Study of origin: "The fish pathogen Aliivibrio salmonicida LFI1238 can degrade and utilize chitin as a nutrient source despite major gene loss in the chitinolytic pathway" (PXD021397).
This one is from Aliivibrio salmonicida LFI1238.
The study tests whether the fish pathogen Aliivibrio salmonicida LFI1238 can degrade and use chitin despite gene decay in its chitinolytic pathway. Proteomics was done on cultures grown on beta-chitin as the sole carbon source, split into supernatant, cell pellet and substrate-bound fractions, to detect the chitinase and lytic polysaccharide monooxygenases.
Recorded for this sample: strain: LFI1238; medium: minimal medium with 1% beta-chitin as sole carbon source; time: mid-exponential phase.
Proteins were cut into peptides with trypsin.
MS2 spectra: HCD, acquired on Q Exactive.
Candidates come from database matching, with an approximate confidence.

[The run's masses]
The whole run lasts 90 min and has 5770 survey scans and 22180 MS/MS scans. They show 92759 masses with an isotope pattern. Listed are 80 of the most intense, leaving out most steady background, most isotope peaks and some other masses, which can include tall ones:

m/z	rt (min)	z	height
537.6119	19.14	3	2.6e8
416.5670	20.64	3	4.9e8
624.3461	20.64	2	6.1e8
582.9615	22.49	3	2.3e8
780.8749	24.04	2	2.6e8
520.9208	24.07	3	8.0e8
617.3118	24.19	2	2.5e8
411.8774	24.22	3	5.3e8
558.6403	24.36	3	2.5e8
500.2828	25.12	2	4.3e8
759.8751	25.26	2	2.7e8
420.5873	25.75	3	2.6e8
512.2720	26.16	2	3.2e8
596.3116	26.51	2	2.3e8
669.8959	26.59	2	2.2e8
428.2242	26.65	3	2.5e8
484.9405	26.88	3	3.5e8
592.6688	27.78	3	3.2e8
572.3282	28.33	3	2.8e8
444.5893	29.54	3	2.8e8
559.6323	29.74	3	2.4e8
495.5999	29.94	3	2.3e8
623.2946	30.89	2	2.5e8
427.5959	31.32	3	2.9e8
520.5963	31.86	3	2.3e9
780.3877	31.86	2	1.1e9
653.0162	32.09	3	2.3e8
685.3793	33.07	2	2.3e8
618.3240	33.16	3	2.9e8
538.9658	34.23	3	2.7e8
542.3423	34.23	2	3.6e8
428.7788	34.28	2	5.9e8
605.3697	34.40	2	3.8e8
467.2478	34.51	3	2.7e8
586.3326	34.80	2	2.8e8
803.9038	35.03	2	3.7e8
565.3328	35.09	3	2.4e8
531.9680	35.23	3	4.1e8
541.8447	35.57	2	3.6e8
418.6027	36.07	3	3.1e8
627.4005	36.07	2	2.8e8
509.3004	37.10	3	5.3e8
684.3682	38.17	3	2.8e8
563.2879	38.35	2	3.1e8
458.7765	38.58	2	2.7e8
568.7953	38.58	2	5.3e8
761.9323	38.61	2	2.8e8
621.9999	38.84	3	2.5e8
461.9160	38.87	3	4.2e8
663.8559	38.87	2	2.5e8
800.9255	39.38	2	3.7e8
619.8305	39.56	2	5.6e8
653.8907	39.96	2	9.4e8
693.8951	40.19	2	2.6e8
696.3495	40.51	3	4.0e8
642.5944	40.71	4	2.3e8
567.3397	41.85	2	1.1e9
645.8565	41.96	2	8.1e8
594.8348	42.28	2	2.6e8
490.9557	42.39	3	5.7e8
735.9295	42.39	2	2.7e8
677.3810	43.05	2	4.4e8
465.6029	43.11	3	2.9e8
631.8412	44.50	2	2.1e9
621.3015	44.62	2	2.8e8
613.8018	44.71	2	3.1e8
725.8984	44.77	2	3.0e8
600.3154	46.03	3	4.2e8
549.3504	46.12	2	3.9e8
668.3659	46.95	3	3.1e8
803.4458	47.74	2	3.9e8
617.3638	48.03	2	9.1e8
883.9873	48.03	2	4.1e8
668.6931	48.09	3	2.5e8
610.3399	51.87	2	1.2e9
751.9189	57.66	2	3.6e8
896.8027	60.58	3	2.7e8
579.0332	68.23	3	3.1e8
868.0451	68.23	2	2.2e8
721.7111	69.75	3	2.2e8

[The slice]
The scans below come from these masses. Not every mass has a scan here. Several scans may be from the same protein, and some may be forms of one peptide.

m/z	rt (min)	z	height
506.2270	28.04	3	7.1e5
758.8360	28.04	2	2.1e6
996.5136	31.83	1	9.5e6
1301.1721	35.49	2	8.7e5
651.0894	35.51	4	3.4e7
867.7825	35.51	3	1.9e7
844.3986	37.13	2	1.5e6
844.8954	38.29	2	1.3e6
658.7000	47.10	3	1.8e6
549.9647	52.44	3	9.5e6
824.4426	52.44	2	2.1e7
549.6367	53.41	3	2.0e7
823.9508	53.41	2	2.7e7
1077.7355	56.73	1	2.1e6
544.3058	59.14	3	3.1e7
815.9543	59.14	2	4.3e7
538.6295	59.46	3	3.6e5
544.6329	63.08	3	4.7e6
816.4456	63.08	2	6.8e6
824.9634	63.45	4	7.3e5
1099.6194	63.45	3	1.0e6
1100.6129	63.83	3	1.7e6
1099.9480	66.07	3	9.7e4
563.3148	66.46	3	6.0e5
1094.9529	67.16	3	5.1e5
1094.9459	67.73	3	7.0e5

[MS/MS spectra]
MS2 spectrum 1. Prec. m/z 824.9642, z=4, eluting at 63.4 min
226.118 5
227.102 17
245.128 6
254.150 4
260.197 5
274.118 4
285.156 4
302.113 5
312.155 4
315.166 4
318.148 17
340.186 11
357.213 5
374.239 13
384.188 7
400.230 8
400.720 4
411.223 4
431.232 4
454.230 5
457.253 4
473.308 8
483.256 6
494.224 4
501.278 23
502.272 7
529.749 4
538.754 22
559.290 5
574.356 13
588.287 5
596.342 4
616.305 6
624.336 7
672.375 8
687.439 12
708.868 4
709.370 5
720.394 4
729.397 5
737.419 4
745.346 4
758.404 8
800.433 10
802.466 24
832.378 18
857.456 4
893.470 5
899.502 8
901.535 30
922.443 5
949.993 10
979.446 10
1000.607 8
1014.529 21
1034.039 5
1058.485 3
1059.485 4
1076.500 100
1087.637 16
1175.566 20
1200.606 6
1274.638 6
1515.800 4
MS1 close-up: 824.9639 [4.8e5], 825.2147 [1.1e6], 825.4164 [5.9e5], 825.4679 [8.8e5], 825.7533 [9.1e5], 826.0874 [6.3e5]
Peak labels: y(2) = 260.20 | int LNG = 285.16 | int TVN = 315.17 | int IPE = 340.19 | y(3)-17 = 357.21 | y(3) = 374.24 | int PTAN = 384.19 | int PELN = 454.23 | y(4) = 473.31 | int PTANV = 483.26 | y(5) = 574.36 | int PELNGL = 624.34 | y(6) = 687.44 | y(7) = 802.47 | y(8) = 901.54 | y(9) = 1000.61 | y(10) = 1087.64
Top hit: VIPELNGLLTGM(ox)AFRVPTANVSVVDLTVNLK
Conf.: 90%
Competing matches: none
From: Glyceraldehyde-3-phosphate dehydrogenase (gap, B6ENP0)

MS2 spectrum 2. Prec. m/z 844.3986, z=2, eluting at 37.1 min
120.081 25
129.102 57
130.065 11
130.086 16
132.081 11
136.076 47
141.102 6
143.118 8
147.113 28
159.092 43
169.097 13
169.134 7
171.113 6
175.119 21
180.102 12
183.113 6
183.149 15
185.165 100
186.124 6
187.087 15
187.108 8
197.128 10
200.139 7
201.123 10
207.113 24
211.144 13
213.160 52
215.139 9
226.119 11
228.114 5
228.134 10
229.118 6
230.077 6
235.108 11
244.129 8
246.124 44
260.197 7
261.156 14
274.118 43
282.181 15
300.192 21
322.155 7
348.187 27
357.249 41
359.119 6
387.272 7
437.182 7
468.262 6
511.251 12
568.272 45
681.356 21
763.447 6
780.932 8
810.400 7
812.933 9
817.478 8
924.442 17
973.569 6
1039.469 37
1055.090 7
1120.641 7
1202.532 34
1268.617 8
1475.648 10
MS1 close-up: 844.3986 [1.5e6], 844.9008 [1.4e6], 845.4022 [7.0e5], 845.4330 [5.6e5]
Peak labels: y(1)-18 = 129.10 | y(1)-17 = 130.09 | immonium Y = 136.08 | int IG-28 = 143.12 | y(1) = 147.11 | immonium W = 159.09 | int VS-18 = 169.10 | int IG = 171.11 | a(2) = 185.17 | int VS = 187.11 | b(2) = 213.16 | int DN = 230.08 | y(2)-17 = 244.13 | int SW-28 = 246.12 | y(2) = 261.16 | int SW = 274.12 | b(3)-18 = 282.18 | b(3) = 300.19 | y(3) = 348.19 | int DNE = 359.12 | int SWY = 437.18 | b(4)-18 = 468.26 | y(4) = 511.25 | y(5) = 568.27 | y(6) = 681.36 | y(7) = 810.40 | y(8) = 924.44 | y(9) = 1039.47 | y(10) = 1202.53 | y(12) = 1475.65
Top hit: LVSWYDNEIGYSNK
Conf.: 99%
Competing matches: none
From: Glyceraldehyde-3-phosphate dehydrogenase (gap, B6ENP0)

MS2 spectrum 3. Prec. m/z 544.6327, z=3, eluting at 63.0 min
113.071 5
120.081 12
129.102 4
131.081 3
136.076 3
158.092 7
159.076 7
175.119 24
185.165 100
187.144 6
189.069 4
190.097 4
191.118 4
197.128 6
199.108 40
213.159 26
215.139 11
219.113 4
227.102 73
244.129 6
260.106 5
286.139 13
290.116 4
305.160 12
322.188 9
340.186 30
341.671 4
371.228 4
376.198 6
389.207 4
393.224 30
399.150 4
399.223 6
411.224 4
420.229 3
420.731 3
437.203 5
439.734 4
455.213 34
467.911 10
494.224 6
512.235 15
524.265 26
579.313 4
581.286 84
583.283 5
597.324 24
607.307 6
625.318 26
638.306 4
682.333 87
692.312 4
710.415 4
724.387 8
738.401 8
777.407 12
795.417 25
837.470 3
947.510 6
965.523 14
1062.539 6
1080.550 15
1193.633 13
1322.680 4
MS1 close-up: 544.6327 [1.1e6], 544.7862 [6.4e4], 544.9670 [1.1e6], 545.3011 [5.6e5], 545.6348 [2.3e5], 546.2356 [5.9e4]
Peak labels: immonium F = 120.08 | int TG-28 = 131.08 | y(1)-17 = 158.09 | int TG = 159.08 | y(1) = 175.12 | a(2) = 185.17 | int LT-28 = 187.14 | int GM = 189.07 | int AF-28 = 191.12 | int LT-18 = 197.13 | int PE-28 = 199.11 | b(2) = 213.16 | int LT = 215.14 | int AF = 219.11 | int PE = 227.10 | int GMA = 260.11 | int LN(deam)G = 286.14 | int TGM = 290.12 | y(2)-17 = 305.16 | y(2) = 322.19 | int IPE = 340.19 | y(6)^2 = 341.67 | y(3)-17 = 376.20 | y(7)-18^2 = 389.21 | y(3) = 393.22 | int LN(deam)GL = 399.22 | int PELN(deam) = 455.21 | int PELN(deam)G = 512.24 | y(4) = 524.27 | y(5) = 581.29 | y(11)^2 = 597.32 | int PELN(deam)GL = 625.32 | y(6) = 682.33 | b(7) = 724.39 | y(7)-18 = 777.41 | y(7) = 795.42 | b(8) = 837.47 | y(9)-18 = 947.51 | y(9) = 965.52 | y(10)-18 = 1062.54 | y(10) = 1080.55 | y(11) = 1193.63 | y(12) = 1322.68
Top hit: VIPELN(deam)GLLTGMAFR
Conf.: 99%
Competing matches: none
From: Glyceraldehyde-3-phosphate dehydrogenase (gap, B6ENP0)

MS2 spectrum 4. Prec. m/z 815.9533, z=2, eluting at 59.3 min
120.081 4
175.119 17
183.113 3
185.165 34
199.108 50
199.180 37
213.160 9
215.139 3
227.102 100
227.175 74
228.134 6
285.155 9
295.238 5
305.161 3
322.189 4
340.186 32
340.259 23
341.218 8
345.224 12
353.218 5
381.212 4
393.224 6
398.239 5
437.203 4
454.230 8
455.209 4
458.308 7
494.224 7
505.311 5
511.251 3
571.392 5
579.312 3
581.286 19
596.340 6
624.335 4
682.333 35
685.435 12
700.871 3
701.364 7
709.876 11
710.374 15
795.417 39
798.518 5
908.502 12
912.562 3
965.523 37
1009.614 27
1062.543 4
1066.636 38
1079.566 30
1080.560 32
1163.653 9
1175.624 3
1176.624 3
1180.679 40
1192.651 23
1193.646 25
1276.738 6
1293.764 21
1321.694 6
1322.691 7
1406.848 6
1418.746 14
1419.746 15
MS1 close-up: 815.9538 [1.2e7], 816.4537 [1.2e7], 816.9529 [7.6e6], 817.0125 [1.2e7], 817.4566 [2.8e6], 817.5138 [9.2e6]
Compared with scan 3, the neutral mass is about 0.98 Da lighter. Shared peaks include scan 3's b(2), y(1), y(2), y(3), y(5), y(6), y(7) and y(9). Shifted by that mass: that scan's y(10) to 1079.57, y(11) to 1192.65, y(12) to 1321.69.
Peak labels: immonium F = 120.08 | y(1) = 175.12 | a(2) = 185.17 | b(2) = 213.16 | int LNG = 285.16 | y(2)-17 = 305.16 | y(2) = 322.19 | int IPE = 340.19 | y(3) = 393.22 | int LNGL = 398.24 | int PELN = 454.23 | int PELNG = 511.25 | y(5) = 581.29 | int PELNGL = 624.34 | y(6) = 682.33 | y(13)-18^2 = 700.87 | y(13)-17^2 = 701.36 | y(13)^2 = 709.88 | y(13)^2 isotope = 710.37 | y(7) = 795.42 | y(8) = 908.50 | y(9) = 965.52 | y(10)-17 = 1062.54 | y(10) = 1079.57 | y(10) isotope = 1080.56 | y(11)-17 = 1175.62 | y(11)-17 isotope = 1176.62 | y(11) = 1192.65 | y(11) isotope = 1193.65 | y(12) = 1321.69 | y(12) isotope = 1322.69 | y(13) = 1418.75 | y(13) isotope = 1419.75
Top hit: VIPELNGLLTGMAFR
Conf.: 99%
Competing matches: none
From: Glyceraldehyde-3-phosphate dehydrogenase (gap, B6ENP0)

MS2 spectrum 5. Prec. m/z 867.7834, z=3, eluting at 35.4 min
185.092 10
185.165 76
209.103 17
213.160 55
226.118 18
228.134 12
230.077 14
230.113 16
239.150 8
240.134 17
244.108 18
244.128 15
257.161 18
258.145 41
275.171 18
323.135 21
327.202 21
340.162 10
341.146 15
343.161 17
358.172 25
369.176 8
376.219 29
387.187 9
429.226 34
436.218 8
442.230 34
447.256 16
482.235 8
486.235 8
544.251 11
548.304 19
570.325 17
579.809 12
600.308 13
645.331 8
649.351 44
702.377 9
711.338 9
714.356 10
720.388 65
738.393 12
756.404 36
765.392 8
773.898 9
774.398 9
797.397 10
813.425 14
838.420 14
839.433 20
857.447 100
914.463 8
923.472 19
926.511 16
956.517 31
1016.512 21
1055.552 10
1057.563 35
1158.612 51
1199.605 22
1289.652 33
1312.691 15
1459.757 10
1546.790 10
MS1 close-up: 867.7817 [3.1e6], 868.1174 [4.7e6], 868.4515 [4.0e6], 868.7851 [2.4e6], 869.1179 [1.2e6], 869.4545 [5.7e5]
Peak labels: a(2) = 185.17 | int HA = 209.10 | b(2) = 213.16 | int LN = 228.13 | int ND = 230.08 | int TQ = 230.11 | int WG = 244.11 | int DK = 244.13 | y(2)-18 = 257.16 | y(2)-17 = 258.15 | y(2) = 275.17 | b(3) = 327.20 | int LND = 343.16 | int NDK = 358.17 | y(3) = 376.22 | int GIES = 387.19 | y(8)^2 = 429.23 | b(4) = 442.23 | y(4) = 447.26 | int WGIE = 486.24 | int NDKW = 544.25 | y(5) = 548.30 | b(5) = 570.33 | y(11)^2 = 579.81 | b(11)^2 = 600.31 | y(12)^2 = 645.33 | y(6) = 649.35 | y(7)-18 = 702.38 | y(7) = 720.39 | b(6)-18 = 738.39 | b(6) = 756.40 | y(15)-17^2 = 765.39 | y(15)^2 = 773.90 | y(15)^2 isotope = 774.40 | b(7) = 813.43 | y(16)^2 = 838.42 | y(8)-18 = 839.43 | y(8) = 857.45 | y(18)-18^2 = 914.46 | y(18)^2 = 923.47 | b(8) = 926.51 | y(9) = 956.52 | y(19)^2 = 1016.51 | b(9) = 1055.55 | y(10) = 1057.56 | y(11) = 1158.61 | b(11) = 1199.61 | y(12) = 1289.65 | b(12) = 1312.69 | y(14) = 1459.76 | y(15) = 1546.79
Top hit: VLNDKWGIESGLMTTVHATTATQK
Conf.: 99%
Competing matches: none
From: Glyceraldehyde-3-phosphate dehydrogenase (gap, B6ENP0)

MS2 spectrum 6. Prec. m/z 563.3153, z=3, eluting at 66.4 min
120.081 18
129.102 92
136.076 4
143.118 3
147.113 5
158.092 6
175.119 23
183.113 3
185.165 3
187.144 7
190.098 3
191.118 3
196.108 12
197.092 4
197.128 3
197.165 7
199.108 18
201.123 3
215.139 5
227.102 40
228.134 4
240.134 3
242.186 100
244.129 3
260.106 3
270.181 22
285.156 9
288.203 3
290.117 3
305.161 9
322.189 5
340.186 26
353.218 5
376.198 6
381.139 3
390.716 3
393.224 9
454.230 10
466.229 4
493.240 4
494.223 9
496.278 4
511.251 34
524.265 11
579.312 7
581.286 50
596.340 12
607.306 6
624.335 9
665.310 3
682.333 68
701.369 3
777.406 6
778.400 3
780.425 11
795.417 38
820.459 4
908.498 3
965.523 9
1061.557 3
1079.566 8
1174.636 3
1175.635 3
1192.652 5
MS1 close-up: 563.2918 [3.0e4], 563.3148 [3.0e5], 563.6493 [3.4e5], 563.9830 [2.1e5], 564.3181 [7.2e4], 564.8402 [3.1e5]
Peak labels: immonium F = 120.08 | a(1) = 129.10 | y(1)-17 = 158.09 | y(1) = 175.12 | int LT-28 = 187.14 | int LT-18 = 197.13 | int PE-28 = 199.11 | int LT = 215.14 | int PE = 227.10 | int LN = 228.13 | a(2) = 242.19 | int GMA = 260.11 | b(2) = 270.18 | int LNG = 285.16 | int TGM = 290.12 | y(2)-17 = 305.16 | y(2) = 322.19 | int IPE = 340.19 | y(3)-17 = 376.20 | y(3) = 393.22 | int PELN = 454.23 | b(4) = 496.28 | int PELNG = 511.25 | y(4) = 524.27 | y(5) = 581.29 | int PELNGL = 624.34 | y(6)-17 = 665.31 | y(6) = 682.33 | y(13)-17^2 = 701.37 | y(7)-18 = 777.41 | b(7) = 780.43 | y(7) = 795.42 | y(8) = 908.50 | y(9) = 965.52 | y(10)-18 = 1061.56 | y(10) = 1079.57 | y(11)-18 = 1174.64 | y(11)-18 isotope = 1175.64 | y(11) = 1192.65
Top hit: (cam)-VIPELNGLLTGMAFR
Conf.: 35%
Competing matches: none
From: Glyceraldehyde-3-phosphate dehydrogenase (gap, B6ENP0), if the peptide is right

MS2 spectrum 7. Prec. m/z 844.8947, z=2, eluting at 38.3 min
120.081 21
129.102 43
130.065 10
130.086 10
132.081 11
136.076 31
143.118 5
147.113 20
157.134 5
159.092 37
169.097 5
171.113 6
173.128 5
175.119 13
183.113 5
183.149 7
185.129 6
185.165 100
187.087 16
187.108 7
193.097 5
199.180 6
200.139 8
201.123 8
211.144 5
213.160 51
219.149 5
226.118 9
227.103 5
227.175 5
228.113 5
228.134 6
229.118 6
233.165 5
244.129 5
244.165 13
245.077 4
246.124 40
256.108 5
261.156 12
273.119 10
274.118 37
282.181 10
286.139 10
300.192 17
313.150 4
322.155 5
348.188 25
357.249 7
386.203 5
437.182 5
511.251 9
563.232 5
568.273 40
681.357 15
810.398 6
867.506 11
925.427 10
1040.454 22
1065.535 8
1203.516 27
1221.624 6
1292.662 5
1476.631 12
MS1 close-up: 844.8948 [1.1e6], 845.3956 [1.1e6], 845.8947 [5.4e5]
Against scan 2, the neutral mass is about 0.99 Da heavier. The peaks in common include scan 2's b(3), y(1), y(2), y(3), y(4), y(5), y(6) and y(7). Moved by the same mass: that scan's y(8) to 925.43, y(9) to 1040.45, y(10) to 1203.52, y(12) to 1476.63.
Peak labels: y(1)-18 = 129.10 | y(1)-17 = 130.09 | immonium Y = 136.08 | int IG-28 = 143.12 | y(1) = 147.11 | immonium W = 159.09 | int VS-18 = 169.10 | int IG = 171.11 | a(2) = 185.17 | int VS = 187.11 | b(2) = 213.16 | y(2)-17 = 244.13 | int N(deam)E = 245.08 | int SW-28 = 246.12 | int SW-18 = 256.11 | y(2) = 261.16 | int SW = 274.12 | b(3)-18 = 282.18 | b(3) = 300.19 | y(3) = 348.19 | int SWY = 437.18 | y(4) = 511.25 | y(5) = 568.27 | y(6) = 681.36 | y(7) = 810.40 | y(8) = 925.43 | y(9) = 1040.45 | y(10) = 1203.52 | y(12) = 1476.63
Top hit: LVSWYDN(deam)EIGYSNK
Conf.: 99%
Competing matches: none
From: Glyceraldehyde-3-phosphate dehydrogenase (gap, B6ENP0)

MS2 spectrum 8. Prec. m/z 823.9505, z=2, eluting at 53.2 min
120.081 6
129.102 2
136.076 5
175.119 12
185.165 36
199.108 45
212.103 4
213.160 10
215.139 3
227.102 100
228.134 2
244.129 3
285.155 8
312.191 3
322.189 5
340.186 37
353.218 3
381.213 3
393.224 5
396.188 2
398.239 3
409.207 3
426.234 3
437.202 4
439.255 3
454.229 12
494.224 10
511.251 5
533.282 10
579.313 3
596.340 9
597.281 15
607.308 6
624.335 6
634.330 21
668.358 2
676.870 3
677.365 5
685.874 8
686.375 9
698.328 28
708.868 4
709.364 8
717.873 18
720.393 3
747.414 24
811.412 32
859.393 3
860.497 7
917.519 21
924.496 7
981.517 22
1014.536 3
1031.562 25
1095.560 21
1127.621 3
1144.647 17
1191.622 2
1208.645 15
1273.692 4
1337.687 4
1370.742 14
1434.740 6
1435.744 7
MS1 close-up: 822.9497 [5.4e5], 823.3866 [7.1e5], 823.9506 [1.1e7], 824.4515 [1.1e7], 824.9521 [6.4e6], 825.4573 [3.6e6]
Compared with scan 4, this peptide measures about 15.99 Da heavier. Recurring here: scan 4's b(2), y(1), y(2) and y(3). Moved by the same mass: scan 4's y(5) to 597.28, y(6) to 698.33, y(7) to 811.41, y(8) to 924.50, y(9) to 981.52.
Peak labels: immonium F = 120.08 | y(1) = 175.12 | a(2) = 185.17 | b(2) = 213.16 | int LNG = 285.16 | y(2) = 322.19 | int IPE = 340.19 | y(3) = 393.22 | int LNGL = 398.24 | b(4) = 439.26 | int PELN = 454.23 | int PELNG = 511.25 | y(5)-64 = 533.28 | y(5) = 597.28 | int PELNGL = 624.34 | y(6)-64 = 634.33 | y(13)-64^2 = 685.87 | y(13)-64^2 isotope = 686.38 | y(6) = 698.33 | y(13)-18^2 = 708.87 | y(13)-17^2 = 709.36 | y(13)^2 = 717.87 | y(7)-64 = 747.41 | y(7) = 811.41 | y(8)-64 = 860.50 | y(9)-64 = 917.52 | y(8) = 924.50 | y(9) = 981.52 | y(10)-64 = 1031.56 | y(10) = 1095.56 | y(11)-64 = 1144.65 | y(11)-17 = 1191.62 | y(11) = 1208.65 | y(12)-64 = 1273.69 | y(12) = 1337.69 | y(13)-64 = 1370.74 | y(13) = 1434.74 | y(13) isotope = 1435.74
Top hit: VIPELNGLLTGM(ox)AFR
Conf.: 99%
Competing matches: none
From: Glyceraldehyde-3-phosphate dehydrogenase (gap, B6ENP0)

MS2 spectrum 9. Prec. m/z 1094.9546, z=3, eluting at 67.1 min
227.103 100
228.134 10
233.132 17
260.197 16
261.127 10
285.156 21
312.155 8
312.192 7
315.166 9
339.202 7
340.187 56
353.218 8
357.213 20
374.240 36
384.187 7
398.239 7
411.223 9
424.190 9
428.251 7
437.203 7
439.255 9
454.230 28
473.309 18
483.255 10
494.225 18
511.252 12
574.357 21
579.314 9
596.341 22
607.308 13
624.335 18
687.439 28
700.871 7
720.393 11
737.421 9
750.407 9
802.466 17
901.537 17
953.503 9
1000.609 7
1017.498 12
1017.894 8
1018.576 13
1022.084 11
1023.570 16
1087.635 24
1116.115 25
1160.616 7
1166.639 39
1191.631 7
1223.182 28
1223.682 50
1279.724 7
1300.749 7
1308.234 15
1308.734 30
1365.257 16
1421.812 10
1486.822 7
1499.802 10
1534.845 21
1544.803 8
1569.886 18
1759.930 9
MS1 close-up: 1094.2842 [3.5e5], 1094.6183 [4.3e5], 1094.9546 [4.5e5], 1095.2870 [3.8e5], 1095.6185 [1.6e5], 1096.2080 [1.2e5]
Peak labels: y(2) = 260.20 | int LNG = 285.16 | int TVN = 315.17 | int IPE = 340.19 | y(3)-17 = 357.21 | y(3) = 374.24 | int PTAN = 384.19 | int LNGL = 398.24 | int LTVN = 428.25 | b(4) = 439.26 | int PELN = 454.23 | y(4) = 473.31 | int PTANV = 483.26 | int PELNG = 511.25 | y(5) = 574.36 | int PELNGL = 624.34 | y(6) = 687.44 | y(7) = 802.47 | y(8) = 901.54 | y(9) = 1000.61 | y(19)^2 = 1022.08 | y(29)^3 = 1023.57 | y(10) = 1087.64 | y(21)^2 = 1116.12 | y(22)^2 = 1166.64 | y(23)^2 = 1223.18 | y(23)^2 isotope = 1223.68 | y(24)^2 = 1279.72 | y(12) = 1300.75 | y(25)^2 = 1308.23 | y(25)^2 isotope = 1308.73 | y(26)^2 = 1365.26 | y(29)^2 = 1534.85 | y(15) = 1569.89
Top hit: VIPELNGLLTGMAFRVPTANVSVVDLTVNLK with an M+2 precursor
Conf.: 99%
Competing matches: none
From: Glyceraldehyde-3-phosphate dehydrogenase (gap, B6ENP0)

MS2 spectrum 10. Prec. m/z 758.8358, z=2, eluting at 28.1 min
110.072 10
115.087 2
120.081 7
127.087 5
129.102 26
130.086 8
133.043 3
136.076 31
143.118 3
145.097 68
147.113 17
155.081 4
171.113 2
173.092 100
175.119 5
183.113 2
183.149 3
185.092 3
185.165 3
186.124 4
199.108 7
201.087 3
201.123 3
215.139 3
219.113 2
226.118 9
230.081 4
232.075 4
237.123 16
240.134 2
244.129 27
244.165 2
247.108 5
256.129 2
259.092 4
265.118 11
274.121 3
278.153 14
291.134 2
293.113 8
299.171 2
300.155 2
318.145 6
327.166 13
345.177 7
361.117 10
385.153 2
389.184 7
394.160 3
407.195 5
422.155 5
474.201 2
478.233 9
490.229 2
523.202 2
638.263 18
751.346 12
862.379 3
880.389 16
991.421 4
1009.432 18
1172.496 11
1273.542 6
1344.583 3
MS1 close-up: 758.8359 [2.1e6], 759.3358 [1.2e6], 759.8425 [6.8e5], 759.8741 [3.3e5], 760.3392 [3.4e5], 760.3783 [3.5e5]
Peak labels: y(1)-18 = 129.10 | y(1)-17 = 130.09 | immonium C(cam) = 133.04 | immonium Y = 136.08 | a(2) = 145.10 | y(1) = 147.11 | b(2)-18 = 155.08 | b(2) = 173.09 | int AE = 201.09 | b(3)-18 = 226.12 | int C(cam)A = 232.08 | int TY-28 = 237.12 | b(3) = 244.13 | int TY-18 = 247.11 | int EE = 259.09 | int TY = 265.12 | int IC(cam) = 274.12 | y(2) = 278.15 | int YE = 293.11 | b(4)-18 = 327.17 | b(4) = 345.18 | int C(cam)AE = 361.12 | y(3)-18 = 389.18 | int TYE = 394.16 | y(3) = 407.20 | int YEE = 422.16 | int EIC(cam)A = 474.20 | y(4) = 478.23 | b(5)-18 = 490.23 | int TYEE = 523.20 | y(5) = 638.26 | y(6) = 751.35 | y(7)-18 = 862.38 | y(7) = 880.39 | y(8)-18 = 991.42 | y(8) = 1009.43 | y(9) = 1172.50 | y(10) = 1273.54 | y(11) = 1344.58
Top hit: TAATYEEIC(cam)AEMK
Conf.: 99%
Competing matches: none
From: Glyceraldehyde-3-phosphate dehydrogenase (gap, B6ENP0)

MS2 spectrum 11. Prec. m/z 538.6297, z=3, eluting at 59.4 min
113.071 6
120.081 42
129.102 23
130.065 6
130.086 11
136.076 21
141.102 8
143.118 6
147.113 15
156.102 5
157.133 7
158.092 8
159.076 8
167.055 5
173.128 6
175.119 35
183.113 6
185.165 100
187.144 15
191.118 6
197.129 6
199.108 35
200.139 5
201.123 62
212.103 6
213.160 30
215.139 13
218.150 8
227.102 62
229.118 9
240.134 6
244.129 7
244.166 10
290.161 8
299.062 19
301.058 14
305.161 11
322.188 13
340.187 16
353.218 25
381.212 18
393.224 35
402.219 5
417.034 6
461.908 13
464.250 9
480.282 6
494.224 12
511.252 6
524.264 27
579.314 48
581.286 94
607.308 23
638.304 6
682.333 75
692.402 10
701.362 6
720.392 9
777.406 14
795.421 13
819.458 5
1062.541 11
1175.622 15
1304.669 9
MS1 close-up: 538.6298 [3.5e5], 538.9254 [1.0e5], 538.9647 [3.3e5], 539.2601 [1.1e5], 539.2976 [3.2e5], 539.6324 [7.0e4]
Relative to scan 4, the neutral mass is about 17.02 Da lighter. The peaks in common include that scan's b(2), y(1), y(2), y(3), y(5), y(6) and y(7). Shifted by that mass, divided by the ion's charge: scan 4's y(10) to 1062.54, y(11) to 1175.62, y(12) to 1304.67, y(13)^2 to 701.36.
Peak labels: immonium F = 120.08 | y(1)-17 = 158.09 | int TG = 159.08 | y(1) = 175.12 | a(2) = 185.17 | int LT-28 = 187.14 | int LT-18 = 197.13 | int PE-28 = 199.11 | b(2) = 213.16 | int LT = 215.14 | int PE = 227.10 | y(2)-17 = 305.16 | y(2) = 322.19 | int IPE = 340.19 | int LN(-nh3)GL = 381.21 | y(3) = 393.22 | int PELN(-nh3)G = 494.22 | y(4) = 524.26 | y(11)-18^2 = 579.31 | y(5) = 581.29 | int PELN(-nh3)GL = 607.31 | y(6) = 682.33 | y(13)^2 = 701.36 | y(7)-18 = 777.41 | y(7) = 795.42 | b(8) = 819.46 | y(10) = 1062.54 | y(11) = 1175.62 | y(12) = 1304.67
Top hit: VIPELN(-nh3)GLLTGMAFR
Conf.: 70%
Competing matches: none
From: Glyceraldehyde-3-phosphate dehydrogenase (gap, B6ENP0), if the peptide is right

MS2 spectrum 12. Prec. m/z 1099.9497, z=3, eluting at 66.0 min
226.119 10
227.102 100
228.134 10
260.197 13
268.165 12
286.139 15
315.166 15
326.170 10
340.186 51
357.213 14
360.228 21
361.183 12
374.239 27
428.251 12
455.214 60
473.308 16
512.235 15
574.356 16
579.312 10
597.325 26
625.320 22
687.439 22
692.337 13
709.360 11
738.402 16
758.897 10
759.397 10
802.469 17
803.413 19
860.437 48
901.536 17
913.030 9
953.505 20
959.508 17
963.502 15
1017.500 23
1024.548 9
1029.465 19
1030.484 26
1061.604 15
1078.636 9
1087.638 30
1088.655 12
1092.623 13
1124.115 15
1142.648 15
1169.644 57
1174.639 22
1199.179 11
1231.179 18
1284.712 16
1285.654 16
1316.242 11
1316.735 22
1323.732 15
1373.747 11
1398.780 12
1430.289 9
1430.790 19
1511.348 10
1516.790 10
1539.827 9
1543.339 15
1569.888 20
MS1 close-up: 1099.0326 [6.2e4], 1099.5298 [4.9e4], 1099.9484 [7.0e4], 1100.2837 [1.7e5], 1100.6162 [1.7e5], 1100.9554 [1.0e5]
Against scan 1, this peptide measures about 1.00 Da heavier. Recurring here: that scan's y(2), y(3), y(4), y(5), y(6), y(7), y(8) and y(10).
Peak labels: y(2) = 260.20 | int LN(deam)G = 286.14 | int TVN = 315.17 | int IPE = 340.19 | y(3)-17 = 357.21 | y(3) = 374.24 | int LTVN = 428.25 | int PELN(deam) = 455.21 | y(4) = 473.31 | int PELN(deam)G = 512.24 | y(5) = 574.36 | int PELN(deam)GL = 625.32 | y(6) = 687.44 | y(7) = 802.47 | y(8) = 901.54 | y(17)^2 = 913.03 | y(10) = 1087.64 | y(21)^2 = 1124.12 | y(22)^2 = 1174.64 | y(23)-64^2 = 1199.18 | y(23)^2 = 1231.18 | y(25)^2 = 1316.24 | y(25)^2 isotope = 1316.74 | y(26)^2 = 1373.75 | y(27)^2 = 1430.29 | y(27)^2 isotope = 1430.79 | y(29)^2 = 1543.34 | y(15) = 1569.89
Top hit: VIPELN(deam)GLLTGM(ox)AFRVPTANVSVVDLTVNLK
Conf.: 90%
Competing matches: none
From: Glyceraldehyde-3-phosphate dehydrogenase (gap, B6ENP0)

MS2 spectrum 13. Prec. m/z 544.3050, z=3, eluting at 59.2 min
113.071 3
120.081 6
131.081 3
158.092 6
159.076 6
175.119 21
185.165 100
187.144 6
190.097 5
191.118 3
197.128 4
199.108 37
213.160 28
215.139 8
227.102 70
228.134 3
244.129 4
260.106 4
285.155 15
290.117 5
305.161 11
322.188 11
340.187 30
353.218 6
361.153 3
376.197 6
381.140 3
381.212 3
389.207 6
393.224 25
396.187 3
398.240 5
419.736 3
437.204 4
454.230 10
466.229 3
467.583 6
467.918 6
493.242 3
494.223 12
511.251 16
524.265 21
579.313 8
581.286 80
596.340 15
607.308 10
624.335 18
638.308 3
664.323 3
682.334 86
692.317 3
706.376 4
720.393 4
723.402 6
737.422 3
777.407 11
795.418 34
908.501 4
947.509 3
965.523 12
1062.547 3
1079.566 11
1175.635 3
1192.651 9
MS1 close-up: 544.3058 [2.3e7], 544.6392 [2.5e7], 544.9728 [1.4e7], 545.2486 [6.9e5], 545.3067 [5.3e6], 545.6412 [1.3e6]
Same neutral mass as scan 4, in a different charge state and at about the same time. The peaks in common include that scan's y(3), y(5), y(6), y(7), y(8), y(9), y(10) and y(11).
Peak labels: immonium F = 120.08 | int TG-28 = 131.08 | y(1)-17 = 158.09 | int TG = 159.08 | y(1) = 175.12 | a(2) = 185.17 | int LT-28 = 187.14 | int LT-18 = 197.13 | int PE-28 = 199.11 | b(2) = 213.16 | int LT = 215.14 | int PE = 227.10 | int LN = 228.13 | int GMA = 260.11 | int LNG = 285.16 | int TGM = 290.12 | y(2)-17 = 305.16 | y(2) = 322.19 | int IPE = 340.19 | int TGMA = 361.15 | y(3)-17 = 376.20 | y(7)-18^2 = 389.21 | y(3) = 393.22 | int LNGL = 398.24 | int PELN = 454.23 | int PELNG = 511.25 | y(4) = 524.27 | y(5) = 581.29 | int PELNGL = 624.34 | y(6)-18 = 664.32 | y(6) = 682.33 | b(7)-17 = 706.38 | b(7) = 723.40 | y(7)-18 = 777.41 | y(7) = 795.42 | y(8) = 908.50 | y(9)-18 = 947.51 | y(9) = 965.52 | y(10)-17 = 1062.55 | y(10) = 1079.57 | y(11) = 1192.65
Top hit: VIPELNGLLTGMAFR
Conf.: 99%
Competing matches: none
From: Glyceraldehyde-3-phosphate dehydrogenase (gap, B6ENP0)

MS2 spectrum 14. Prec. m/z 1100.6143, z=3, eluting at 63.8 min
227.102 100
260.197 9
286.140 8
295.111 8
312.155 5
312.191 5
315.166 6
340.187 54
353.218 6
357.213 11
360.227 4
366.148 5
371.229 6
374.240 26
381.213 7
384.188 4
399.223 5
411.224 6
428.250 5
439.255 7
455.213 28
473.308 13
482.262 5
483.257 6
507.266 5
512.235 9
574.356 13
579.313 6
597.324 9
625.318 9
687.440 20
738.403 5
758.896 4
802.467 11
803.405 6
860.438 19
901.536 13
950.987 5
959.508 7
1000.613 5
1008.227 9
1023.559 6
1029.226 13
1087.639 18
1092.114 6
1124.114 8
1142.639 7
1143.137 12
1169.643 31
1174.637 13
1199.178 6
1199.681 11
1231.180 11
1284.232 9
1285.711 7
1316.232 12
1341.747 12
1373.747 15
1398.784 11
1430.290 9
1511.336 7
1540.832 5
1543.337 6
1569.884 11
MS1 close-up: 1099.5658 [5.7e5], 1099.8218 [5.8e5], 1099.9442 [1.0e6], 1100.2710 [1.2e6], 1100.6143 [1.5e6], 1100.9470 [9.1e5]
Peak labels: y(2) = 260.20 | int LN(deam)G = 286.14 | int TVN = 315.17 | int IPE = 340.19 | y(3)-17 = 357.21 | int M(ox)AF = 366.15 | y(3) = 374.24 | int PTAN = 384.19 | int LN(deam)GL = 399.22 | int LTVN = 428.25 | b(4) = 439.26 | int PELN(deam) = 455.21 | y(4) = 473.31 | int PTANV = 483.26 | int PELN(deam)G = 512.24 | y(5) = 574.36 | int PELN(deam)GL = 625.32 | y(6) = 687.44 | y(7) = 802.47 | y(8) = 901.54 | y(9) = 1000.61 | y(29)^3 = 1029.23 | y(10) = 1087.64 | y(21)-64^2 = 1092.11 | y(21)^2 = 1124.11 | y(22)-64^2 = 1142.64 | y(22)-64^2 isotope = 1143.14 | y(22)^2 = 1174.64 | y(23)-64^2 = 1199.18 | y(23)-64^2 isotope = 1199.68 | y(23)^2 = 1231.18 | y(25)-64^2 = 1284.23 | y(25)^2 = 1316.23 | y(26)-64^2 = 1341.75 | y(26)^2 = 1373.75 | y(27)^2 = 1430.29 | y(29)-64^2 = 1511.34 | y(29)^2 = 1543.34 | y(15) = 1569.88
Top hit: VIPELN(deam)GLLTGM(ox)AFRVPTANVSVVDLTVNLK with an M+2 precursor
Conf.: 90%
Competing matches: none
From: Glyceraldehyde-3-phosphate dehydrogenase (gap, B6ENP0)

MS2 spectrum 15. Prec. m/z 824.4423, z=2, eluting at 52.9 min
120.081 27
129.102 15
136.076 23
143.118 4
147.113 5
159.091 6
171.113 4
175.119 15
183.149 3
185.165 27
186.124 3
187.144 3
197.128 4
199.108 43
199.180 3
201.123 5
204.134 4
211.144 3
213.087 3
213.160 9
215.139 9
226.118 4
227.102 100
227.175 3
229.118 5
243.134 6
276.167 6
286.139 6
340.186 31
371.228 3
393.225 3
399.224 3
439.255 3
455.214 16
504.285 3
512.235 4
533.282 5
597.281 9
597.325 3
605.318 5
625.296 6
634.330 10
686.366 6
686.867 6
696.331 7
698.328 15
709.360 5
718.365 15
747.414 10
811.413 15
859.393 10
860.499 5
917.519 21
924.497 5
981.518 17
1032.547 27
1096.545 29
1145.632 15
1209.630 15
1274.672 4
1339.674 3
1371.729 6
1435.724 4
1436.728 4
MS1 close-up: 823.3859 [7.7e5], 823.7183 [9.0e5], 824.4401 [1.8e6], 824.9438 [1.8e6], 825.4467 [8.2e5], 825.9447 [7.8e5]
Compared with scan 8, the neutral mass is about 0.98 Da heavier. Shared peaks include that scan's b(4), y(1), y(3), y(5), y(6), y(7), y(8) and y(9). Shifted by that mass, divided by the ion's charge: that scan's y(10) to 1096.55, y(11) to 1209.63, y(13) to 1435.72, y(13)^2 to 718.37.
Peak labels: immonium F = 120.08 | y(1) = 175.12 | a(2) = 185.17 | b(2) = 213.16 | int LN(deam)G = 286.14 | int IPE = 340.19 | y(3) = 393.23 | int LN(deam)GL = 399.22 | b(4) = 439.26 | int PELN(deam) = 455.21 | int PELN(deam)G = 512.24 | y(5)-64 = 533.28 | y(5) = 597.28 | y(11)^2 = 605.32 | y(6)-64 = 634.33 | y(13)-64^2 = 686.37 | y(13)-64^2 isotope = 686.87 | y(6) = 698.33 | y(13)-18^2 = 709.36 | y(13)^2 = 718.37 | y(7)-64 = 747.41 | y(7) = 811.41 | y(8)-64 = 860.50 | y(9)-64 = 917.52 | y(8) = 924.50 | y(9) = 981.52 | y(10)-64 = 1032.55 | y(10) = 1096.55 | y(11)-64 = 1145.63 | y(11) = 1209.63 | y(12)-64 = 1274.67 | y(13)-64 = 1371.73 | y(13) = 1435.72 | y(13) isotope = 1436.73
Top hit: VIPELN(deam)GLLTGM(ox)AFR
Conf.: 99%
Competing matches: none
From: Glyceraldehyde-3-phosphate dehydrogenase (gap, B6ENP0)

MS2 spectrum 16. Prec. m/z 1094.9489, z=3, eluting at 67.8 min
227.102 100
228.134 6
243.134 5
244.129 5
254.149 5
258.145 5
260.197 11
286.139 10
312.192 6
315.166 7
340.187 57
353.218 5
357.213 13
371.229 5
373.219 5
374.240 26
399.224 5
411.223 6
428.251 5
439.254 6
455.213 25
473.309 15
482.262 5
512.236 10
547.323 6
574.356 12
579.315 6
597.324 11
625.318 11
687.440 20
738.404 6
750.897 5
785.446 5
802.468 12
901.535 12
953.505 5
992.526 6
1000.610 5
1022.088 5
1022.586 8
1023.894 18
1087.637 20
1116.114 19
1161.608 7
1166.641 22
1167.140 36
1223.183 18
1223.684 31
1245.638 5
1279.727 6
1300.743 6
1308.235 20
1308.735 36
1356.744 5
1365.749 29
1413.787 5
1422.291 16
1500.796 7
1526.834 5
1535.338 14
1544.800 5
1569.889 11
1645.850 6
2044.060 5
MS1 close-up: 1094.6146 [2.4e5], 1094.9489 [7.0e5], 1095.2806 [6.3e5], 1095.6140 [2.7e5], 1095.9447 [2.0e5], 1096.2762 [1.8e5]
Peak labels: int PE = 227.10 | int NL = 228.13 | int EL = 243.13 | y(2) = 260.20 | int LN(deam)G = 286.14 | int TVN = 315.17 | int IPE = 340.19 | y(3)-17 = 357.21 | y(3) = 374.24 | int LN(deam)GL = 399.22 | int LTVN = 428.25 | b(4) = 439.25 | int PELN(deam) = 455.21 | y(4) = 473.31 | int PELN(deam)G = 512.24 | y(5) = 574.36 | int PELN(deam)GL = 625.32 | y(6) = 687.44 | y(15)^2 = 785.45 | y(7) = 802.47 | y(8) = 901.54 | y(9) = 1000.61 | y(19)^2 = 1022.09 | y(19)^2 isotope = 1022.59 | y(29)^3 = 1023.89 | y(10) = 1087.64 | y(21)^2 = 1116.11 | y(22)^2 = 1166.64 | y(22)^2 isotope = 1167.14 | y(23)^2 = 1223.18 | y(23)^2 isotope = 1223.68 | y(24)^2 = 1279.73 | y(12) = 1300.74 | y(25)^2 = 1308.24 | y(25)^2 isotope = 1308.74 | y(26)-18^2 = 1356.74 | y(26)^2 = 1365.75 | y(27)-17^2 = 1413.79 | y(27)^2 = 1422.29 | y(29)-17^2 = 1526.83 | y(29)^2 = 1535.34 | y(15) = 1569.89
Top hit: VIPELN(deam)GLLTGMAFRVPTANVSVVDLTVNLK with an M+1 precursor
Conf.: 90%
Competing matches: none
From: Glyceraldehyde-3-phosphate dehydrogenase (gap, B6ENP0)

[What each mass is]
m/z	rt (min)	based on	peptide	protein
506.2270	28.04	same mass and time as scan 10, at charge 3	TAATYEEIC(cam)AEMK	gap
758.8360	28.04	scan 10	TAATYEEIC(cam)AEMK	gap
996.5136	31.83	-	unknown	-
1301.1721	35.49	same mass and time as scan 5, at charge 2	VLNDKWGIESGLMTTVHATTATQK	gap
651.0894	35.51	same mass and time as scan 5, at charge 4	VLNDKWGIESGLMTTVHATTATQK	gap
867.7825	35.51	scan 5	VLNDKWGIESGLMTTVHATTATQK	gap
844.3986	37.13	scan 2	LVSWYDNEIGYSNK	gap
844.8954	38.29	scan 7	LVSWYDN(deam)EIGYSNK	gap
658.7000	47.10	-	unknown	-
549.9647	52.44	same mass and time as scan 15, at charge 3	VIPELN(deam)GLLTGM(ox)AFR	gap
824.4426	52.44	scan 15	VIPELN(deam)GLLTGM(ox)AFR	gap
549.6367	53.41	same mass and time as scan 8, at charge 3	VIPELNGLLTGM(ox)AFR	gap
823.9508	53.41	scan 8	VIPELNGLLTGM(ox)AFR	gap
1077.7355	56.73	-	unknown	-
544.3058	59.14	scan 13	VIPELNGLLTGMAFR	gap
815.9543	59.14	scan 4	VIPELNGLLTGMAFR	gap
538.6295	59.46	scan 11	VIPELN(-nh3)GLLTGMAFR (uncertain)	gap, if the peptide is right
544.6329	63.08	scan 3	VIPELN(deam)GLLTGMAFR	gap
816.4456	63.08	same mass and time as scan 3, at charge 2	VIPELN(deam)GLLTGMAFR	gap
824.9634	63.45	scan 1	VIPELNGLLTGM(ox)AFRVPTANVSVVDLTVNLK	gap
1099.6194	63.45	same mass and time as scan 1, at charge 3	VIPELNGLLTGM(ox)AFRVPTANVSVVDLTVNLK	gap
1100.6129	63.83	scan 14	VIPELN(deam)GLLTGM(ox)AFRVPTANVSVVDLTVNLK with an M+2 precursor	gap
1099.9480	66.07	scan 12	VIPELN(deam)GLLTGM(ox)AFRVPTANVSVVDLTVNLK	gap
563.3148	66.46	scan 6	(cam)-VIPELNGLLTGMAFR (only a guess)	gap, if the peptide is right
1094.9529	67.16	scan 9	VIPELNGLLTGMAFRVPTANVSVVDLTVNLK with an M+2 precursor	gap
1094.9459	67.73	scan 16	VIPELN(deam)GLLTGMAFRVPTANVSVVDLTVNLK with an M+1 precursor	gap

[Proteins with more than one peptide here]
- Scans 1, 2, 3, 4, 5, 7, 8, 9, 10, 12, 13, 14, 15 and 16: 5 peptides of Glyceraldehyde-3-phosphate dehydrogenase (gap, B6ENP0). These scans cover residues 160-183, 217-260 and 307-320 of its 330 residues. Scans 6 and 11 may belong here too.